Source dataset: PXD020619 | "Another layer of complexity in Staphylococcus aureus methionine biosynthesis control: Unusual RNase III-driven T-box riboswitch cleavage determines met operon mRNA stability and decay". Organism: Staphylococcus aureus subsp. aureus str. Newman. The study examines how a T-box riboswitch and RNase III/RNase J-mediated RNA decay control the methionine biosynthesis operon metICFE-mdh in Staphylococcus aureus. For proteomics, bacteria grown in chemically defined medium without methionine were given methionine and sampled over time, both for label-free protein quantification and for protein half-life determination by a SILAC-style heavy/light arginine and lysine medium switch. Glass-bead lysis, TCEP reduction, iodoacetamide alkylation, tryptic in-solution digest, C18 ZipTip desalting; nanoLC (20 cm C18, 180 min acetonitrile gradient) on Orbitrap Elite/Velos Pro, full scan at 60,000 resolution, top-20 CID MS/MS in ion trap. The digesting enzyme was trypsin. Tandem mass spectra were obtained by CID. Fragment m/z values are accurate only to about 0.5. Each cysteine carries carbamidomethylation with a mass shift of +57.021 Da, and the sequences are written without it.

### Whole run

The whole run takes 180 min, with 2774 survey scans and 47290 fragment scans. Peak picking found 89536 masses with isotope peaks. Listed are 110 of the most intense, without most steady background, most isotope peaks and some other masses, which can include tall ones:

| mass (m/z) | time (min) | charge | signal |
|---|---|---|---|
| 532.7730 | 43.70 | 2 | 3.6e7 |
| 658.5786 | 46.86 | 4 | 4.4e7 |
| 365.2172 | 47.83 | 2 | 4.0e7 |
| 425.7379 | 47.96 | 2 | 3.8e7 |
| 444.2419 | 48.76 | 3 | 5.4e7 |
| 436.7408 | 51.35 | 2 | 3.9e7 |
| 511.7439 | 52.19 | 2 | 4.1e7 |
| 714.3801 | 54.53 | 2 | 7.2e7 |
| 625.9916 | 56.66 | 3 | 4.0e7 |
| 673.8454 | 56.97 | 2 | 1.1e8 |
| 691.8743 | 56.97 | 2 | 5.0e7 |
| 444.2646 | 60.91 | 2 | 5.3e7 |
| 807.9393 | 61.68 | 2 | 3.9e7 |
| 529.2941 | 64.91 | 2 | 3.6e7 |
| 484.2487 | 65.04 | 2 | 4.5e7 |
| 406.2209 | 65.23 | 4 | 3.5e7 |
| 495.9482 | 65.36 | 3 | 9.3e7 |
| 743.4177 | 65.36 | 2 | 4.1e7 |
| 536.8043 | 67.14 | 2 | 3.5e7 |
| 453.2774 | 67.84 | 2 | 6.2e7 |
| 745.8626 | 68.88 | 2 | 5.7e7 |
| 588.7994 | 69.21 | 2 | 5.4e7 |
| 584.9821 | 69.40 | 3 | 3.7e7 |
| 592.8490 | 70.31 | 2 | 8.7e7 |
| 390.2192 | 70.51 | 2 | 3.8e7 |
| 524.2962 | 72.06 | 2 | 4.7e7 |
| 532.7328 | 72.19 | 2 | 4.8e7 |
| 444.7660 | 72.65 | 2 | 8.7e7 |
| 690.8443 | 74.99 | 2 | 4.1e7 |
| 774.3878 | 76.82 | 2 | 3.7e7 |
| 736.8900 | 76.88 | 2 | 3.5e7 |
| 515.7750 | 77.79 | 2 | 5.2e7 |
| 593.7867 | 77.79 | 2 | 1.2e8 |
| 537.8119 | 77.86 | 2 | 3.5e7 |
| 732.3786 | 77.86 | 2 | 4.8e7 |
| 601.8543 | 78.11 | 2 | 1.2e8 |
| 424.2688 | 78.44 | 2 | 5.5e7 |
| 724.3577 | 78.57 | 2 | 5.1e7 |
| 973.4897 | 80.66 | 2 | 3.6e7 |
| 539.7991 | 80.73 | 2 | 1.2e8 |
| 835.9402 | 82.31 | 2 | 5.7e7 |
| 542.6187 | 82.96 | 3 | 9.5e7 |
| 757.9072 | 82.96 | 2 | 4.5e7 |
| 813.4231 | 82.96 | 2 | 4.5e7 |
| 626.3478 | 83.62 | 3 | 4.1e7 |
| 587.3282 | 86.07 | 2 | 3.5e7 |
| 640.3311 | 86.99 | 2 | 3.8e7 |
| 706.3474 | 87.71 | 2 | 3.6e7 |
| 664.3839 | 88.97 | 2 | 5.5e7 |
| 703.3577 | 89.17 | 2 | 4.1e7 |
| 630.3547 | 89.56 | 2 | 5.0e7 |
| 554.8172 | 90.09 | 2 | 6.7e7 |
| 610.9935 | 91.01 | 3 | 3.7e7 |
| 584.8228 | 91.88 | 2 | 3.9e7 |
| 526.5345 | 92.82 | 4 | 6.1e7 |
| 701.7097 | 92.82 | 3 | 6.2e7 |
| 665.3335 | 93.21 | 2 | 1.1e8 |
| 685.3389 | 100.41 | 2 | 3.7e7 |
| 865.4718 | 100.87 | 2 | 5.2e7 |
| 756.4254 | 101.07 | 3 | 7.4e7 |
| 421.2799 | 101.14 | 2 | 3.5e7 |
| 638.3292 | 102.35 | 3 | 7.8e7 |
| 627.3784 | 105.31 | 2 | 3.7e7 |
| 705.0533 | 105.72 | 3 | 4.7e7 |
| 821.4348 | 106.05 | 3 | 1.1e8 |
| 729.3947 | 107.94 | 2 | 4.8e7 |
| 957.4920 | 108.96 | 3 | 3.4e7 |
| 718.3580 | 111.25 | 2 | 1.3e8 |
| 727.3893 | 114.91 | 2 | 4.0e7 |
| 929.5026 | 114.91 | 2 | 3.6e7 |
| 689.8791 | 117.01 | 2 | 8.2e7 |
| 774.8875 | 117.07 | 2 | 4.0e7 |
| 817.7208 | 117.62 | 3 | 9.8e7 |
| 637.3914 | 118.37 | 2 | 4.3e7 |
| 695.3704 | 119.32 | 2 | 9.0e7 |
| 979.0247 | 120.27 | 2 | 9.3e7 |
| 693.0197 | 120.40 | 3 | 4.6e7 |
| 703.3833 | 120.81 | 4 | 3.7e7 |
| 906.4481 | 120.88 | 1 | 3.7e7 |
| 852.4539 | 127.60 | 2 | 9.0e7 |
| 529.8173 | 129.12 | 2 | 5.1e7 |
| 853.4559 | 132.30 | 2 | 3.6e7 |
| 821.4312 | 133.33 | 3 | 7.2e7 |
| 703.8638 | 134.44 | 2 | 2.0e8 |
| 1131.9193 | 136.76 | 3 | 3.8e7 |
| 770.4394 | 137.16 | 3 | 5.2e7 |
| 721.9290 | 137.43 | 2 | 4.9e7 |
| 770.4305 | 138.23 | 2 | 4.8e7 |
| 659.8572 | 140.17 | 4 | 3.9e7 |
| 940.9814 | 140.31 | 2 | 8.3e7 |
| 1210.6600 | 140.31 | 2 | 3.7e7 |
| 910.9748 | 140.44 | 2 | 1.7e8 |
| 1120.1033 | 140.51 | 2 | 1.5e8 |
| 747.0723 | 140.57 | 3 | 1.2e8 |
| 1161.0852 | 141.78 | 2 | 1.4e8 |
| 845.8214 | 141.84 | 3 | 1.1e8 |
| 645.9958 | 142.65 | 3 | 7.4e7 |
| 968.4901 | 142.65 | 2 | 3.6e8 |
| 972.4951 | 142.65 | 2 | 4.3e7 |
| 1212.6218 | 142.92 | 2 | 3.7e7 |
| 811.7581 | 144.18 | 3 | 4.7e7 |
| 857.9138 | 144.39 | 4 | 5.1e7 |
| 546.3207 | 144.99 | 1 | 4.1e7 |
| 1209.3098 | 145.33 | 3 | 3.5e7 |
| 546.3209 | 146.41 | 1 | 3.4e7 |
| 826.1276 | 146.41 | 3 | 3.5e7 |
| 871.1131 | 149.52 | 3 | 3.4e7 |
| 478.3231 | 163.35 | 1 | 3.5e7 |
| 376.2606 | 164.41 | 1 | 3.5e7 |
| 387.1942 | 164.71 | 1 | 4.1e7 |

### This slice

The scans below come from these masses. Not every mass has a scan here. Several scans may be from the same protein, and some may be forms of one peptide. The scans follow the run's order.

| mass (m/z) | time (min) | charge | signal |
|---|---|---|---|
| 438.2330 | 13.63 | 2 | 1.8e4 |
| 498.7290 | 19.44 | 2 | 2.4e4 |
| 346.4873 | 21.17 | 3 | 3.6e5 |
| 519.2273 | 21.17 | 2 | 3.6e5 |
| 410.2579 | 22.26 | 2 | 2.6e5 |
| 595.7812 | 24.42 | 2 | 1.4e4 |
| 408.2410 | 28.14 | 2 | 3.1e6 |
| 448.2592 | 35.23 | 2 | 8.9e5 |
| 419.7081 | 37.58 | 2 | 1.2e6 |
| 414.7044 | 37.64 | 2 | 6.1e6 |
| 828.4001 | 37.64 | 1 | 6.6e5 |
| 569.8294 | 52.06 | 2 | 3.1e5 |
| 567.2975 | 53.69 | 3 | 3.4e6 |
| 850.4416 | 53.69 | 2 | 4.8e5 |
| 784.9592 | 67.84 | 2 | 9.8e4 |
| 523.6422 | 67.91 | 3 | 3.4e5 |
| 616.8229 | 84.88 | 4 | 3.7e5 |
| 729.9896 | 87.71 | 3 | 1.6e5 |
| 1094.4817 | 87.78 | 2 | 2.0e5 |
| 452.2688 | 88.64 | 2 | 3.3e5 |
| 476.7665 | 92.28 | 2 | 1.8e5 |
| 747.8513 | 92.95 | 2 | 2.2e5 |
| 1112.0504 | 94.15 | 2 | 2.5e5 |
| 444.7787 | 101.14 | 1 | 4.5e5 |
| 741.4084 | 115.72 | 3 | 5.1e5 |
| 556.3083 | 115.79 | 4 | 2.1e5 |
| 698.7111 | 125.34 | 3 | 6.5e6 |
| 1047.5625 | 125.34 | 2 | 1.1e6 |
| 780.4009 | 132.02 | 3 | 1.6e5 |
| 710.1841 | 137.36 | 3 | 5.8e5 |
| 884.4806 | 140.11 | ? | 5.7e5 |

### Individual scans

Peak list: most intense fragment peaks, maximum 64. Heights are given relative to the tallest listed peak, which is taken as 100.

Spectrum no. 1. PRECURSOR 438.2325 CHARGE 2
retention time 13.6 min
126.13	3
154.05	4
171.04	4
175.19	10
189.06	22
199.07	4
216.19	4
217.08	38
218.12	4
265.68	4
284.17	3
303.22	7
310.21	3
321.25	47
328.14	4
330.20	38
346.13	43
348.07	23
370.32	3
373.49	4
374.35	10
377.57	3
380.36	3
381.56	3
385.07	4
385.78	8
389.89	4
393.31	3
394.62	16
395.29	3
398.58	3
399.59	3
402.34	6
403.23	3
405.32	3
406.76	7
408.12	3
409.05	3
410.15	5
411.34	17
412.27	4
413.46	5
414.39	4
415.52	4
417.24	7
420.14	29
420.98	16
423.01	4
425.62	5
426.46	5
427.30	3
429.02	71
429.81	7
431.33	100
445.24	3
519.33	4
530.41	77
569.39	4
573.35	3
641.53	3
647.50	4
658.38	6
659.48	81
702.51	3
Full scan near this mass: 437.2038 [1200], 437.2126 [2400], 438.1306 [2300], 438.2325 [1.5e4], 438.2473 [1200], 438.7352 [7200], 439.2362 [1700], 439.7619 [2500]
First choice: SEEVGAKR
Confidence: firm
What each peak is: y1 at 175.19 | y2 at 303.22 | y3 at 374.35 | y4 at 431.33 | y5 at 530.41 | y6 at 659.48 | y6(2+) at 330.20 | y7(2+) at 394.62 | b2 at 217.08 | b3 at 346.13 | b4 at 445.24 | b6 at 573.35 | y6-18 at 641.53 | b2-18 at 199.07 | b3-18 at 328.14 | a2 at 189.06 | precursor-18(2+) at 429.02

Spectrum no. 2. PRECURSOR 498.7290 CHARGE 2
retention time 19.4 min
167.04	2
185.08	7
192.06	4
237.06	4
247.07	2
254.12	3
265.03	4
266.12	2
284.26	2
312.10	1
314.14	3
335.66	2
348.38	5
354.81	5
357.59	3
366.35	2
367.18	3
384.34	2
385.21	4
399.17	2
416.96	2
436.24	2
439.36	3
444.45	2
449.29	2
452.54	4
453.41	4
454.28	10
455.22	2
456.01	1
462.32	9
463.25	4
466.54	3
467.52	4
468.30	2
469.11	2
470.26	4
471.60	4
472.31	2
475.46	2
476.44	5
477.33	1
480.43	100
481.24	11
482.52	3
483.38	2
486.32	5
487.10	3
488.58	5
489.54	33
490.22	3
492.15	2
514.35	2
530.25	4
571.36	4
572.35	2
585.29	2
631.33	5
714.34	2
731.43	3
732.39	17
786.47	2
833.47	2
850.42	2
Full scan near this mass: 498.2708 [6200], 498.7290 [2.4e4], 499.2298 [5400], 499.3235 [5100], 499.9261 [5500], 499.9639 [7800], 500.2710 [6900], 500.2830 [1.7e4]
First choice: YTTTSEER[+10.0083]
Confidence: firm
What each peak is: y1 at 185.08 | y2 at 314.14 | y4 at 530.25 | y5 at 631.33 | y6 at 732.39 | b2 at 265.03 | b3 at 366.35 | y1-18 at 167.04 | y6-18 at 714.34 | a2 at 237.06 | precursor-18(2+) at 489.54

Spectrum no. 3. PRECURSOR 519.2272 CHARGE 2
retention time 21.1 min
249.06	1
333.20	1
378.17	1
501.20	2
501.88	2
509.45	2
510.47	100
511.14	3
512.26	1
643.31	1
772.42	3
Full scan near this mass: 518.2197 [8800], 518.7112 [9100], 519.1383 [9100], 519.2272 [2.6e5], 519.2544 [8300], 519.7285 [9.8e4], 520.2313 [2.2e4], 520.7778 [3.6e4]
First choice: QHEMSYSR
Confidence: good
What each peak is: y6 at 772.42 | b3-17 at 378.17 | precursor-18(2+) at 510.47 | precursor-17(2+) at 511.14

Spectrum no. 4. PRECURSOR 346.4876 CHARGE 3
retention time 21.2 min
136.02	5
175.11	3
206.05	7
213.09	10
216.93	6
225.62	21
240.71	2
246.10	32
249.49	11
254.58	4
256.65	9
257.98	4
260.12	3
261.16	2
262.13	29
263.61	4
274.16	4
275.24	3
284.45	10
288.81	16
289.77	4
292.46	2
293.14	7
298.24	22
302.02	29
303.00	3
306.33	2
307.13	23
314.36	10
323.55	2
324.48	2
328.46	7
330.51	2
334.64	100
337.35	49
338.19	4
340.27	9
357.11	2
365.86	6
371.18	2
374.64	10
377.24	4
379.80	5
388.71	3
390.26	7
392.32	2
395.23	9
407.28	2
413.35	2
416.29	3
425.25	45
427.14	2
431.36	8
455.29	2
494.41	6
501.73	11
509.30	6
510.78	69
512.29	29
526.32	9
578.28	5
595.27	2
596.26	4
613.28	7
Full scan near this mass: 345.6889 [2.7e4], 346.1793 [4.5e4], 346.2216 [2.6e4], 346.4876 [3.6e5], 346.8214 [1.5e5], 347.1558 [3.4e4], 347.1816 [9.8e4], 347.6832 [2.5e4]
First choice: QHEMSYSR
Confidence: firm
What each peak is: y1 at 175.11 | y2 at 262.13 | y3 at 425.25 | y4 at 512.29 | y4(2+) at 256.65 | y7(2+) at 455.29 | b3 at 395.23 | b4 at 526.32 | b4(2+) at 263.61 | b5 at 613.28 | b5(2+) at 307.13 | b6(2+) at 388.71 | b3-18 at 377.24 | b5-18 at 595.27 | imm(Y) at 136.02

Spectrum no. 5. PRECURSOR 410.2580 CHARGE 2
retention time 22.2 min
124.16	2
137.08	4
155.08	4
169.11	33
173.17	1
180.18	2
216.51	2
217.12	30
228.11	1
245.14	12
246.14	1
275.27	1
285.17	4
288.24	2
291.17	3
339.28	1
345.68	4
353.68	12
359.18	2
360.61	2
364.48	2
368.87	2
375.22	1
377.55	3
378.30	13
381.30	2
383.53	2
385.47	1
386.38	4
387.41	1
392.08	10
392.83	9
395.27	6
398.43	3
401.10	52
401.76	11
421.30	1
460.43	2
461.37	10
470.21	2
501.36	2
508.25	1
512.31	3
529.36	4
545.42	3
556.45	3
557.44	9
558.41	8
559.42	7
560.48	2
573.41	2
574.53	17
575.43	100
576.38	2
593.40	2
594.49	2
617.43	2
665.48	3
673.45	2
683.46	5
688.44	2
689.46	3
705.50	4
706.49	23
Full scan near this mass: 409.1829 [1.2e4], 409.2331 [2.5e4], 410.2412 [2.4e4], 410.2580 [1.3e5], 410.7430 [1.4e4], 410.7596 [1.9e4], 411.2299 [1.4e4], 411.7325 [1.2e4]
First choice: LMNGLK[+8.0142]K[+8.0142]
Confidence: firm
What each peak is: y1 at 155.08 | y2 at 291.17 | y4 at 461.37 | y5 at 575.43 | y6 at 706.49 | y6(2+) at 353.68 | b2 at 245.14 | b3 at 359.18 | b5 at 529.36 | b6 at 665.48 | y3-18 at 386.38 | y5-18 at 557.44 | y6-18 at 688.44 | y6-17 at 689.46 | b5-17 at 512.31 | a2 at 217.12 | a5 at 501.36 | precursor-18(2+) at 401.10 | y5 isotope at 576.38

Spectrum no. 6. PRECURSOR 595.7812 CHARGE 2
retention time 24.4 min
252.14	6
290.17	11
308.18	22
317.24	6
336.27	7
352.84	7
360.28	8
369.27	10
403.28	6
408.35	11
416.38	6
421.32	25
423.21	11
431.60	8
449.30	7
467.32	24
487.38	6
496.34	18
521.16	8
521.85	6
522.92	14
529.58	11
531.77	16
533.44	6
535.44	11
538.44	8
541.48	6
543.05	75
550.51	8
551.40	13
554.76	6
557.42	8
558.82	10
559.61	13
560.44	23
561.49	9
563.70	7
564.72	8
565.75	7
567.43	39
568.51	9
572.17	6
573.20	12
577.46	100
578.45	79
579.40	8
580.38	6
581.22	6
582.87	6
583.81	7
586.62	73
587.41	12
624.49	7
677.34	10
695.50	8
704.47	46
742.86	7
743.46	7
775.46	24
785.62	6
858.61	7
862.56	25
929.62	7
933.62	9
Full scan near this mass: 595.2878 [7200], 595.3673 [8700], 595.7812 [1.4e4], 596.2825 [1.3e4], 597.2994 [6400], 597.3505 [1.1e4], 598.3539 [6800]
First choice: GAEASAHAYASR
Confidence: firm
What each peak is: y4 at 496.34 | y5 at 567.43 | y6 at 704.47 | y6(2+) at 352.84 | y7 at 775.46 | y8 at 862.56 | y9 at 933.62 | y9(2+) at 467.32 | y10(2+) at 531.77 | b5 at 416.38 | b6 at 487.38 | b7 at 624.49 | b8 at 695.50 | b9 at 858.61 | b10 at 929.62 | b8-18 at 677.34 | precursor-18(2+) at 586.62 | y5 isotope at 568.51

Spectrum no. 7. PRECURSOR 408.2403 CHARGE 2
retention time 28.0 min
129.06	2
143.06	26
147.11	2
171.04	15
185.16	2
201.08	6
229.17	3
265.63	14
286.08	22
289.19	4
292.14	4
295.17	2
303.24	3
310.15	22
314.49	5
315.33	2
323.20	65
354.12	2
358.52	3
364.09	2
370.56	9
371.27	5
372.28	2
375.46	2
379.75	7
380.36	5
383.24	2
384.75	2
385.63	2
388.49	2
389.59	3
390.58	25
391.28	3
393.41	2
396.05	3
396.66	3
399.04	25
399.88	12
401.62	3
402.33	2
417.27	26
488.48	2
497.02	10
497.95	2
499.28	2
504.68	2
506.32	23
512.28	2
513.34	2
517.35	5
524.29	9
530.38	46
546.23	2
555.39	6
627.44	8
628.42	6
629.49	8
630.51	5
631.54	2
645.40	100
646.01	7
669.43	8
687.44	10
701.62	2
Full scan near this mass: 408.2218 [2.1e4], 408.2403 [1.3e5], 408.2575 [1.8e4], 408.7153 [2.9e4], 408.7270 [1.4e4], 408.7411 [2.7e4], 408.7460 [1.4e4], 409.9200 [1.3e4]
First choice: GIDINRK
Confidence: firm
What each peak is: y1 at 147.11 | y2 at 303.24 | y3 at 417.27 | y4 at 530.38 | y4(2+) at 265.63 | y5 at 645.40 | y5(2+) at 323.20 | b2 at 171.04 | b3 at 286.08 | b6 at 669.43 | y5-18 at 627.44 | a2 at 143.06

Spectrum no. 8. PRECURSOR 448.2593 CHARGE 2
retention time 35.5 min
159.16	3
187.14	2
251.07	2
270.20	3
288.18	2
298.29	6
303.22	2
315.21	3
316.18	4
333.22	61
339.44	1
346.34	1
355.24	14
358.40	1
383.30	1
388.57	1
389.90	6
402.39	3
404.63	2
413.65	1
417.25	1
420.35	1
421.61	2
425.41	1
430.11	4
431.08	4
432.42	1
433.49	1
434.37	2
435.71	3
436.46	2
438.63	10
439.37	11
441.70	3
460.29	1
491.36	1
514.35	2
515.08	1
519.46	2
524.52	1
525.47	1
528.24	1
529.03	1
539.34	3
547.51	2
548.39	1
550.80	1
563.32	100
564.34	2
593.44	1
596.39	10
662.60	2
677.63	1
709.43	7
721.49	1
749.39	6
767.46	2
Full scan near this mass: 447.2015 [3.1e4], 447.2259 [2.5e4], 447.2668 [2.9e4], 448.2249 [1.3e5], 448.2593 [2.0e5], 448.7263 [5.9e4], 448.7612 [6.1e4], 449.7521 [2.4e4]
First choice: QGFELK[+8.0142]R[+10.0083]
Confidence: good
What each peak is: y4 at 563.32 | b3 at 333.22 | y2-18 at 303.22 | y6-18 at 749.39 | b3-18 at 315.21 | b3-17 at 316.18 | precursor-18(2+) at 439.37 | y4 isotope at 564.34

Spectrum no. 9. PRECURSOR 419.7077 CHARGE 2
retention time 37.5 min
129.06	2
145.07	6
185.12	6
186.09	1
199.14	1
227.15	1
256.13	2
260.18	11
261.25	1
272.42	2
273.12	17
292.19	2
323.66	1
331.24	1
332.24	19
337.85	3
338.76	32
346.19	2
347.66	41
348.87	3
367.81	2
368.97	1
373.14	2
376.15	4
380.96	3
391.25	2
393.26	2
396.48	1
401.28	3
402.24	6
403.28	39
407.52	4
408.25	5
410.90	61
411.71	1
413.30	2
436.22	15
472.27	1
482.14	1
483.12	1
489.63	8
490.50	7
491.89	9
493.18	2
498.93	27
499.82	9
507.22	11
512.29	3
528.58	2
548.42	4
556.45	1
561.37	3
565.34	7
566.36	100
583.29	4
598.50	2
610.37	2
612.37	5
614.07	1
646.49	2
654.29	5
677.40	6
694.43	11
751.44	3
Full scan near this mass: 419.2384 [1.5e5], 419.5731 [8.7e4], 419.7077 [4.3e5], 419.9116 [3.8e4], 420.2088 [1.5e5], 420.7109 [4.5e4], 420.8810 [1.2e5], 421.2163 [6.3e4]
First choice: SGQYAFR[+10.0083]
Confidence: firm
What each peak is: y1 at 185.12 | y2 at 332.24 | y3 at 403.28 | y4 at 566.36 | y5 at 694.43 | y5(2+) at 347.66 | y6 at 751.44 | b2 at 145.07 | b3 at 273.12 | b4 at 436.22 | b5 at 507.22 | b6 at 654.29 | y5-17 at 677.40 | a4 at 408.25 | precursor-18(2+) at 410.90

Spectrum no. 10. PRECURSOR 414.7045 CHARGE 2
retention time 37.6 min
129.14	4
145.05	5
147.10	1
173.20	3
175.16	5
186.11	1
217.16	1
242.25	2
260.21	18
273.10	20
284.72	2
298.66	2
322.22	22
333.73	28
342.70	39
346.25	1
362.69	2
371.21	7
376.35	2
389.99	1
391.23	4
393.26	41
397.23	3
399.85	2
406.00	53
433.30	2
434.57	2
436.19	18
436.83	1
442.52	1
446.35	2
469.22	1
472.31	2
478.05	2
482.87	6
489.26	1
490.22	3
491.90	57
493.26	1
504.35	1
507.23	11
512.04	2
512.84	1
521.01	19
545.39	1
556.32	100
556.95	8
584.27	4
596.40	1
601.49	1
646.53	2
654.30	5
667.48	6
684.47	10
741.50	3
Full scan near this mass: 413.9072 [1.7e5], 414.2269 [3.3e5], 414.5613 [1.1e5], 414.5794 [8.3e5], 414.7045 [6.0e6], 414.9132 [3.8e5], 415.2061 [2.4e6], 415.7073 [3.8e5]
Against scan 9, this peptide measures about 10.01 Da lighter. Shared peaks include that scan's b2, b3, b4, b5 and b6. Moved by the same mass: that scan's y1 to 175.16, y2 to 322.22, y3 to 393.26, y4 to 556.32, y5 to 684.47.
First choice: SGQYAFR
Confidence: firm
What each peak is: y1 at 175.16 | y2 at 322.22 | y3 at 393.26 | y4 at 556.32 | y5 at 684.47 | y5(2+) at 342.70 | y6 at 741.50 | y6(2+) at 371.21 | b2 at 145.05 | b3 at 273.10 | b4 at 436.19 | b5 at 507.23 | b6 at 654.30 | b5-17 at 490.22 | precursor-18(2+) at 406.00

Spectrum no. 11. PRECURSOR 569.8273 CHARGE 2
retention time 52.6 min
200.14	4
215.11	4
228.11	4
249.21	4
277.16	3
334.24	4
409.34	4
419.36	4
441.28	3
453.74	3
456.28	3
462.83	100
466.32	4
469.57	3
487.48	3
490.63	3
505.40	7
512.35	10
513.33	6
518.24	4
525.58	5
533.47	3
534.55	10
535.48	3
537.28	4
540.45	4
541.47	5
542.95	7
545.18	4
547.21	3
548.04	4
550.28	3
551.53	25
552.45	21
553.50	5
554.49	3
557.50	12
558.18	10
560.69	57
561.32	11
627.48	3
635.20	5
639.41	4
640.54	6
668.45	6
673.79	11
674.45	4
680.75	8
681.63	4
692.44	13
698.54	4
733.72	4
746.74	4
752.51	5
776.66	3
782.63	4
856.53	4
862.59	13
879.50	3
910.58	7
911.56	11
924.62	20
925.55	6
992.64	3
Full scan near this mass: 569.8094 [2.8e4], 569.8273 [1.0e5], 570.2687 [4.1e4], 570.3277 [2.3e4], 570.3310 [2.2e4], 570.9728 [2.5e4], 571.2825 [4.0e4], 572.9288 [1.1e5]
First choice: unknown

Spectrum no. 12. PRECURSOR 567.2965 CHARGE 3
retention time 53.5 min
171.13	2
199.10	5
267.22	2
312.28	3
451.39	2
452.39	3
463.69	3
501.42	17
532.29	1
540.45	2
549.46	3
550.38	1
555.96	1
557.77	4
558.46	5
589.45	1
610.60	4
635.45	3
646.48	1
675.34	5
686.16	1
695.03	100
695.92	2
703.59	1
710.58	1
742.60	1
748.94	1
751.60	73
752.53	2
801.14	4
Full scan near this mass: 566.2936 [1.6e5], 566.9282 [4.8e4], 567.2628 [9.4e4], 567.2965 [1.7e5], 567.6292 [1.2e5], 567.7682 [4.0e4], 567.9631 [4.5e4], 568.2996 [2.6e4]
First choice: VVIPEEEETQVKDGK
Confidence: good
What each peak is: y12(2+) at 695.03 | y13(2+) at 751.60 | y13(3+) at 501.42 | y14(2+) at 801.14 | b2 at 199.10 | b3 at 312.28 | a2 at 171.13

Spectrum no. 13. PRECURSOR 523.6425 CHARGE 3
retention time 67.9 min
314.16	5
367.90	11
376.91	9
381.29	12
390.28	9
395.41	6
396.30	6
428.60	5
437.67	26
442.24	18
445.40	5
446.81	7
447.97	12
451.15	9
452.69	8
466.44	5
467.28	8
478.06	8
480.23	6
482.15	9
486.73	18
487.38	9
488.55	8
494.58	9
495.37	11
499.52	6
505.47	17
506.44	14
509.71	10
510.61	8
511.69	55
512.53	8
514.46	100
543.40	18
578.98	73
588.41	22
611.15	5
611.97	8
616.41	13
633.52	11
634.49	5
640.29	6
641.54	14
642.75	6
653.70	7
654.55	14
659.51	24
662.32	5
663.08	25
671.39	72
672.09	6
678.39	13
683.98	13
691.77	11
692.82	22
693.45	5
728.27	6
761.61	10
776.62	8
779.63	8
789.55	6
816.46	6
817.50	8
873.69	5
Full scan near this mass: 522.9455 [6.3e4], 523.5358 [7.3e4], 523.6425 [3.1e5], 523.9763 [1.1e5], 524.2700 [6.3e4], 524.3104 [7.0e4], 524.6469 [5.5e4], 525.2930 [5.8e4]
First choice: QVGQAIVTIATSRPK
Confidence: firm
What each peak is: y4 at 487.38 | y5 at 588.41 | y6 at 659.51 | y8 at 873.69 | y9(2+) at 486.73 | y10(2+) at 543.40 | y11(2+) at 578.98 | y13(2+) at 671.39 | b5-17 at 467.28 | b13-18(2+) at 654.55

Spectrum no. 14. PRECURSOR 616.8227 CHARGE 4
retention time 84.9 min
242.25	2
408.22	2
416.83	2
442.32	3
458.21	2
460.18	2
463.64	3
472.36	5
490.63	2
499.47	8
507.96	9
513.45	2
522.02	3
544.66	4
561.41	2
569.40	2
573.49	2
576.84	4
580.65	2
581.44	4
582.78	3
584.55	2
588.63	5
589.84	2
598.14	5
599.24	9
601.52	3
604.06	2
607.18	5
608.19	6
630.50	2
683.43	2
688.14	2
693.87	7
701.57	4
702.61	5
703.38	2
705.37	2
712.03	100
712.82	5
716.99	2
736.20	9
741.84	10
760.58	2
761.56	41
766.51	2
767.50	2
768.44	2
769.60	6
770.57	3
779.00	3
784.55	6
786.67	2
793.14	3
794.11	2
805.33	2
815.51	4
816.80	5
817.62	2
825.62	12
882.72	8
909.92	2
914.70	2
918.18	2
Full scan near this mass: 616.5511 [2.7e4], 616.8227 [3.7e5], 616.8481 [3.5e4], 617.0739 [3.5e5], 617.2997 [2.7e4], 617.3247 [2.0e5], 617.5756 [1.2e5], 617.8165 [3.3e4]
First choice: IKSGPFANQVGEVQEIETDKFK
Confidence: firm
What each peak is: y12(2+) at 712.03 | y13(2+) at 761.56 | y13(3+) at 507.96 | y14(2+) at 825.62 | y20(3+) at 741.84 | b8 at 815.51

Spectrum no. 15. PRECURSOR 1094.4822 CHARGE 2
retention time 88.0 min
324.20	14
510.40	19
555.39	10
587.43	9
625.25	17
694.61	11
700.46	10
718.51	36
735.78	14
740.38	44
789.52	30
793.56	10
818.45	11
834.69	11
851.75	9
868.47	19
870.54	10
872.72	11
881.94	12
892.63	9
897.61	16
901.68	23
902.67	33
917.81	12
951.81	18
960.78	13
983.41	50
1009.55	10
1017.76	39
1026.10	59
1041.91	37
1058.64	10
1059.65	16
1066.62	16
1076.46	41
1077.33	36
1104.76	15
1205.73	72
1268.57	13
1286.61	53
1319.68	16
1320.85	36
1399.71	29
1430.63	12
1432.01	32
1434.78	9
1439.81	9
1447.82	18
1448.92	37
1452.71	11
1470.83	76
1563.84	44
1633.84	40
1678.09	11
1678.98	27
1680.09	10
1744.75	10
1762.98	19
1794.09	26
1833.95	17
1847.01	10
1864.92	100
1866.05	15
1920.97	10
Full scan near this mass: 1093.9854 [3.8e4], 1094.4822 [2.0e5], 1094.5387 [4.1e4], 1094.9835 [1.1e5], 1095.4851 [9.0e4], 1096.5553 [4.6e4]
First choice: HWADDDQDTSDLAYEASLK[+8.0142]
Confidence: firm
What each peak is: y5 at 555.39 | y6 at 718.51 | y7 at 789.52 | y8 at 902.67 | y9 at 1017.76 | y10 at 1104.76 | y11 at 1205.73 | y12 at 1320.85 | y13 at 1448.92 | y14 at 1563.84 | y15 at 1678.98 | y16 at 1794.09 | y16(2+) at 897.61 | y17 at 1864.92 | y18(2+) at 1026.10 | b2 at 324.20 | b4 at 510.40 | b6 at 740.38 | b7 at 868.47 | b8 at 983.41 | b11 at 1286.61 | b12 at 1399.71 | b13 at 1470.83 | b14 at 1633.84 | b15 at 1762.98 | b16 at 1833.95 | b17 at 1920.97 | y17-18 at 1847.01 | b9-18 at 1066.62 | b11-18 at 1268.57 | b13-18 at 1452.71 | b15-18 at 1744.75 | b12(2+) or y6-18 at 700.46 | y15 isotope at 1680.09 | y17 isotope at 1866.05

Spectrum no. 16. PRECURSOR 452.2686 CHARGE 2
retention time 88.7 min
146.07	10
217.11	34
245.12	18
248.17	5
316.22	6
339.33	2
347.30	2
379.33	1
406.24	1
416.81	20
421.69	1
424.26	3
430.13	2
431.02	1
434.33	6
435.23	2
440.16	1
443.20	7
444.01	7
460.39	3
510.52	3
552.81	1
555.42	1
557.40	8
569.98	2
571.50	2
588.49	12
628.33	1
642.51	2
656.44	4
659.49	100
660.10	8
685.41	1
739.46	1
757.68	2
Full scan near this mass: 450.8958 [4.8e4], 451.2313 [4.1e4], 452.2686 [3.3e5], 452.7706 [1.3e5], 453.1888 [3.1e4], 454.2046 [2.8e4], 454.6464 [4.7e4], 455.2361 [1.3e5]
First choice: [+26.0157]-AFAQLVTK
Confidence: tentative
What each peak is: y2 at 248.17 | y3 at 347.30 | y4 at 460.39 | y5 at 588.49 | y6 at 659.49 | b2 at 245.12 | b3 at 316.22 | b5 at 557.40 | b6 at 656.44 | y5-17 at 571.50 | a2 at 217.11

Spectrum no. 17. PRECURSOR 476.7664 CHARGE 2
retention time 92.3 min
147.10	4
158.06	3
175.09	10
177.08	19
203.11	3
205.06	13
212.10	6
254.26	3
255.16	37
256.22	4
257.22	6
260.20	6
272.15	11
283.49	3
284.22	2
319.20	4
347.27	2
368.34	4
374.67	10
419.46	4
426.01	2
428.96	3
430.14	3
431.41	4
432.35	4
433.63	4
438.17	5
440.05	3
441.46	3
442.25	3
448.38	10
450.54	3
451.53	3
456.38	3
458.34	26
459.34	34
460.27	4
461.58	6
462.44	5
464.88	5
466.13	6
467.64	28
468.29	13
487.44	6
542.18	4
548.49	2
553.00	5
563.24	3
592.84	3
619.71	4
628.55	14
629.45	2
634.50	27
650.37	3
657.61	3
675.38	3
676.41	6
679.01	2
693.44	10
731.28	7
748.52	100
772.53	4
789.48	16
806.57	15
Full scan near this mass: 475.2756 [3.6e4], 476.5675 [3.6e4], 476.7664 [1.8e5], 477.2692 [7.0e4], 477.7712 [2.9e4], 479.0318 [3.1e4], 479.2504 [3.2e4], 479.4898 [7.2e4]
First choice: GFNFNIIK
Confidence: firm
What each peak is: y1 at 147.10 | y2 at 260.20 | y4 at 487.44 | y5 at 634.50 | y6 at 748.52 | y6(2+) at 374.67 | b2 at 205.06 | b3 at 319.20 | b6 at 693.44 | b7 at 806.57 | b5-17 at 563.24 | b6-18 at 675.38 | b6-17 at 676.41 | b7-17 at 789.48 | a2 at 177.08 | b4-18 or y7(2+) at 448.38 | precursor-18(2+) at 467.64

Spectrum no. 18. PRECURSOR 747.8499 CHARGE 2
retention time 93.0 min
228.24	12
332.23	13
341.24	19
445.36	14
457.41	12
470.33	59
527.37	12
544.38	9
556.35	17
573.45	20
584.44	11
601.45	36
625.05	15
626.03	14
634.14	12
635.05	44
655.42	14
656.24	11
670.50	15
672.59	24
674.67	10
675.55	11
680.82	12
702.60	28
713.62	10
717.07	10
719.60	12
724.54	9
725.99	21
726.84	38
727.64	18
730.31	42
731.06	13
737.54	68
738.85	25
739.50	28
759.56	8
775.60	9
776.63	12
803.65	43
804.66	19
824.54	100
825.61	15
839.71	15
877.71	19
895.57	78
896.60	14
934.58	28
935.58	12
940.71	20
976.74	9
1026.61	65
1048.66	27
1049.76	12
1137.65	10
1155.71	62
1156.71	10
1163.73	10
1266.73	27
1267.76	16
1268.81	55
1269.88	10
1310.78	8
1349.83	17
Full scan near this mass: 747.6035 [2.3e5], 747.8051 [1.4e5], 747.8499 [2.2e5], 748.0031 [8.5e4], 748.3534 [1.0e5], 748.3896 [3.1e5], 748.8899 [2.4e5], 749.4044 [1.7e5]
First choice: VESMNMTEQIFR[+10.0083]
Confidence: firm
What each peak is: y2 at 332.23 | y3 at 445.36 | y4 at 573.45 | y5 at 702.60 | y6 at 803.65 | y7 at 934.58 | y8 at 1048.66 | y10 at 1266.73 | y10(2+) at 634.14 | b10 at 1163.73 | b11 at 1310.78 | b5-17 at 544.38 | precursor-18(2+) at 738.85 | y6 isotope at 804.66 | y7 isotope at 935.58 | y8 isotope at 1049.76 | y10 isotope at 1267.76

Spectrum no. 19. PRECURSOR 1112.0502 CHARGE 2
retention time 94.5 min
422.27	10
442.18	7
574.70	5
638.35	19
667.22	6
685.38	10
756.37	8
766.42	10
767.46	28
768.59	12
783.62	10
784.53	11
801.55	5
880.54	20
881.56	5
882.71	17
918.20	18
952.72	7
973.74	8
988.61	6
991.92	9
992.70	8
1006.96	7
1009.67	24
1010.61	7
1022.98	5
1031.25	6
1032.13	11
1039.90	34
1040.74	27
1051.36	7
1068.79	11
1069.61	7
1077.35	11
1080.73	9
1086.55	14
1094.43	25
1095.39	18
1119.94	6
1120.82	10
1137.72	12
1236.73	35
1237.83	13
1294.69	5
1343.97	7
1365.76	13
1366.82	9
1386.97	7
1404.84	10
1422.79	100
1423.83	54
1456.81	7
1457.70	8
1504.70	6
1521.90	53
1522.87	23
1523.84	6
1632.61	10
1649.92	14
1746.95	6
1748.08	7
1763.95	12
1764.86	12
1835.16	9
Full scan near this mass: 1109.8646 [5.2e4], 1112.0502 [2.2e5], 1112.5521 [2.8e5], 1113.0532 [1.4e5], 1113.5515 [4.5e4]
First choice: SGPFANQVGEVQEIETDKFK
Confidence: firm
What each peak is: y3 at 422.27 | y5 at 638.35 | y6 at 767.46 | y7 at 880.54 | y8 at 1009.67 | y9 at 1137.72 | y10 at 1236.73 | y11 at 1365.76 | y12 at 1422.79 | y13 at 1521.90 | y14 at 1649.92 | y15 at 1763.95 | y15(2+) at 882.71 | y16 at 1835.16 | y16(2+) at 918.20 | y18(2+) at 1039.90 | y19(2+) at 1068.79 | b8 at 801.55 | b11 at 1086.55 | b14 at 1456.81 | y12-18 at 1404.84 | y15-17 at 1746.95 | y18-18(2+) at 1031.25 | b5-18 at 442.18 | b7-17 at 685.38 | b8-17 at 784.53 | y6 isotope at 768.59 | y7 isotope at 881.56 | y8 isotope at 1010.61 | y10 isotope at 1237.83 | y11 isotope at 1366.82 | y12 isotope at 1423.83 | b14 isotope at 1457.70 | y13 isotope at 1522.87 | y15-17 isotope at 1748.08 | y15 isotope at 1764.86

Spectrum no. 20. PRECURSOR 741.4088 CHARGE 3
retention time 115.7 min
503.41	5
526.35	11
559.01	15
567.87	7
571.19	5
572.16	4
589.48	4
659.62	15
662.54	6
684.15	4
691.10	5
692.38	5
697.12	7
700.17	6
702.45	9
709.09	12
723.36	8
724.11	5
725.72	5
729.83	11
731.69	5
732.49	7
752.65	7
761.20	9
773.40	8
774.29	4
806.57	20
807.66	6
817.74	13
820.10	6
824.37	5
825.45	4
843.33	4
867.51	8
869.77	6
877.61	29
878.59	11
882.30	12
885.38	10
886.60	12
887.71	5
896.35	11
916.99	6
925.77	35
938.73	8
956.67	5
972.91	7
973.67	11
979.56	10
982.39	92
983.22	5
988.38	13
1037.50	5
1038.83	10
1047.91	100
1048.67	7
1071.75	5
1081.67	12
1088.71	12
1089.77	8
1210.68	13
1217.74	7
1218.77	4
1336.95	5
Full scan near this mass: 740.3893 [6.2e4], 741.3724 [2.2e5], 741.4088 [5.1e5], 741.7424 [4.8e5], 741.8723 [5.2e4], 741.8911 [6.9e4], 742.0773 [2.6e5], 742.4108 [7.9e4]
First choice: KMLSEIAISDEKAFAQLVTK
Confidence: firm
What each peak is: y6 at 659.62 | y7 at 806.57 | y8 at 877.61 | y9(2+) at 503.41 | y10(2+) at 567.87 | y13(2+) at 725.72 | y14(2+) at 761.20 | y15(2+) at 817.74 | y17(2+) at 925.77 | y18(2+) at 982.39 | y19(2+) at 1047.91 | b5 at 589.48 | b6 at 702.45 | b8 at 886.60 | b9 at 973.67 | b10 at 1088.71 | b11 at 1217.74 | b13(2+) at 709.09 | b17(2+) at 938.73 | b18(2+) at 988.38 | y10-18(2+) at 559.01 | b9-17 at 956.67 | b7 or b14-18(2+) at 773.40 | y16(2+) or b16(2+) at 882.30 | b19(2+) or y19-18(2+) at 1038.83 | y7 isotope at 807.66 | y8 isotope at 878.59 | b8 isotope at 887.71 | b10 isotope at 1089.77 | b11 isotope at 1218.77

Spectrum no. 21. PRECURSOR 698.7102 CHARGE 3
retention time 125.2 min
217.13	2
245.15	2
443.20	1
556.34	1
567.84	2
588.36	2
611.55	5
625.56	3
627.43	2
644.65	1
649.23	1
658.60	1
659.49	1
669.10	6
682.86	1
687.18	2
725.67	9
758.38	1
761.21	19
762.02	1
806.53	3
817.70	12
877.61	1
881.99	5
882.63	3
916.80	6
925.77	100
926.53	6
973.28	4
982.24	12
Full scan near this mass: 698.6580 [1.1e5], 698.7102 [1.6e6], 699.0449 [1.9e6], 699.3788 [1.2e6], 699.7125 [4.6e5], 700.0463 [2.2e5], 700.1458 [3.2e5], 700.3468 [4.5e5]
Against scan 20, the neutral mass is about 128.10 Da lighter. Recurring here: scan 20's y7, y10(2+), y13(2+), y14(2+), y15(2+), y17(2+) and y18(2+).
First choice: MLSEIAISDEKAFAQLVTK
Confidence: firm
What each peak is: y5 at 588.36 | y7 at 806.53 | y10(2+) at 567.84 | y11(2+) at 625.56 | y12(2+) at 669.10 | y13(2+) at 725.67 | y14(2+) at 761.21 | y15(2+) at 817.70 | y16(2+) at 881.99 | y17(2+) at 925.77 | y18(2+) at 982.24 | b2 at 245.15 | y18-18(2+) at 973.28 | a2 at 217.13

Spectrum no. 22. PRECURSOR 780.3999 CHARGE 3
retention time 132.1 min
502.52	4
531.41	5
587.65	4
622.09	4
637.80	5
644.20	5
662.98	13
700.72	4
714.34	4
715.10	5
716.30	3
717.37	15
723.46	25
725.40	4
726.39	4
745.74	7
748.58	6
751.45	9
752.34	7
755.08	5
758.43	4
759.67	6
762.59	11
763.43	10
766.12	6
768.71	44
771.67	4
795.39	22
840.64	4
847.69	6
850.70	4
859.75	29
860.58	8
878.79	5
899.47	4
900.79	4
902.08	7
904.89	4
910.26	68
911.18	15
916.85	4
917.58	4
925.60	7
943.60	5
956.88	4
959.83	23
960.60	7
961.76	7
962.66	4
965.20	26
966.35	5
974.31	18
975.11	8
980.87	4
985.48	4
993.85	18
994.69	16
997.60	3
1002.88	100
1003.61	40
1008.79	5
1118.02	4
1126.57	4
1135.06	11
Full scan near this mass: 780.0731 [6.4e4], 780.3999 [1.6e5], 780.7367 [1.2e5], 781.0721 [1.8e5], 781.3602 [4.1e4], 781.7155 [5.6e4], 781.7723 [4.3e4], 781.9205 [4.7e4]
First choice: DGYGQTESTLLIGFLKDTPQR
Confidence: firm
What each peak is: y14(2+) at 795.39 | y15(2+) at 859.75 | y16(2+) at 910.26 | y17(2+) at 974.31 | y18(2+) at 1002.88 | y6-18 at 726.39 | y17-18(2+) at 965.20 | y19(3+) or a7 at 723.46 | y13(2+) or b7 at 751.45

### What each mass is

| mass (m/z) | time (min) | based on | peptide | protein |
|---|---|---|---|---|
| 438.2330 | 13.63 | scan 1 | SEEVGAKR | nusG |
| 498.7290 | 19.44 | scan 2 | YTTTSEER[+10.0083] | sepF |
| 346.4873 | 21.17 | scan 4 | QHEMSYSR | rplT |
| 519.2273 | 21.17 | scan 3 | QHEMSYSR | rplT |
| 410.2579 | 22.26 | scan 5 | LMNGLK[+8.0142]K[+8.0142] | rplT |
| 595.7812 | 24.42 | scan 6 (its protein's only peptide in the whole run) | GAEASAHAYASR | mvaA (rests on one peptide) |
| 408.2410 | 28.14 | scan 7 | GIDINRK | rplT |
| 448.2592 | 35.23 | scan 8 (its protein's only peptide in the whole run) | QGFELK[+8.0142]R[+10.0083] | pre (rests on one peptide) |
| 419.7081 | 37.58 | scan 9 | SGQYAFR[+10.0083] | rplT |
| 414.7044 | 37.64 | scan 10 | SGQYAFR | rplT |
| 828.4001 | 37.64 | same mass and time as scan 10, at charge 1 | SGQYAFR | rplT |
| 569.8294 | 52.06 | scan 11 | not assigned | - |
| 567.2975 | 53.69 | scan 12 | VVIPEEEETQVKDGK | nusG |
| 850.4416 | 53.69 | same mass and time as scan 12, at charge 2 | VVIPEEEETQVKDGK | nusG |
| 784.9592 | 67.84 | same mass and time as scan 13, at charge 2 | QVGQAIVTIATSRPK | NWMN_2018 (or a close relative) |
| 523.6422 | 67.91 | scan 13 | QVGQAIVTIATSRPK | NWMN_2018 (or a close relative) |
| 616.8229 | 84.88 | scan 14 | IKSGPFANQVGEVQEIETDKFK | nusG |
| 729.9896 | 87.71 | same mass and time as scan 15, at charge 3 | HWADDDQDTSDLAYEASLK[+8.0142] | fabH |
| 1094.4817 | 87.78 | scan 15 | HWADDDQDTSDLAYEASLK[+8.0142] | fabH |
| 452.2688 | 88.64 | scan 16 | [+26.0157]-AFAQLVTK (uncertain) | rplT, if the peptide is right |
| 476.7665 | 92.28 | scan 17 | GFNFNIIK | Uncharacterized protein (A0A0H3K7A0) |
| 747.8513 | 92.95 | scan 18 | VESMNMTEQIFR[+10.0083] | nusG |
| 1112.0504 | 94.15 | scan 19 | SGPFANQVGEVQEIETDKFK | nusG |
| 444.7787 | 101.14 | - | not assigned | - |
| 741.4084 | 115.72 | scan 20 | KMLSEIAISDEKAFAQLVTK | rplT |
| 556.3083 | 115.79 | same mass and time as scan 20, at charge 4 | KMLSEIAISDEKAFAQLVTK | rplT |
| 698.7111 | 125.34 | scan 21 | MLSEIAISDEKAFAQLVTK | rplT |
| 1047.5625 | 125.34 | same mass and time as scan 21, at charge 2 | MLSEIAISDEKAFAQLVTK | rplT |
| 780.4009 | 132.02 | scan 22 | DGYGQTESTLLIGFLKDTPQR | Putative long chain fatty acid-CoA ligase VraA (A0A0H3KAL4) |
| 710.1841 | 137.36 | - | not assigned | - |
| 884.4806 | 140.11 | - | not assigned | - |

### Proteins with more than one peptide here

- Scans 1, 12, 14, 18 and 19: 5 peptides of Transcription termination/antitermination protein NusG (nusG, P0C1S3). These scans cover residues 2-9, 31-57 and 137-158 of its 182 residues.
- Scans 3, 4, 5, 7, 9, 10, 20 and 21: 6 peptides of Large ribosomal subunit protein bL20 (rplT, A6QHL2). These scans cover residues 42-48, 71-85 and 87-112 of its 118 residues. Scan 16 may belong here too.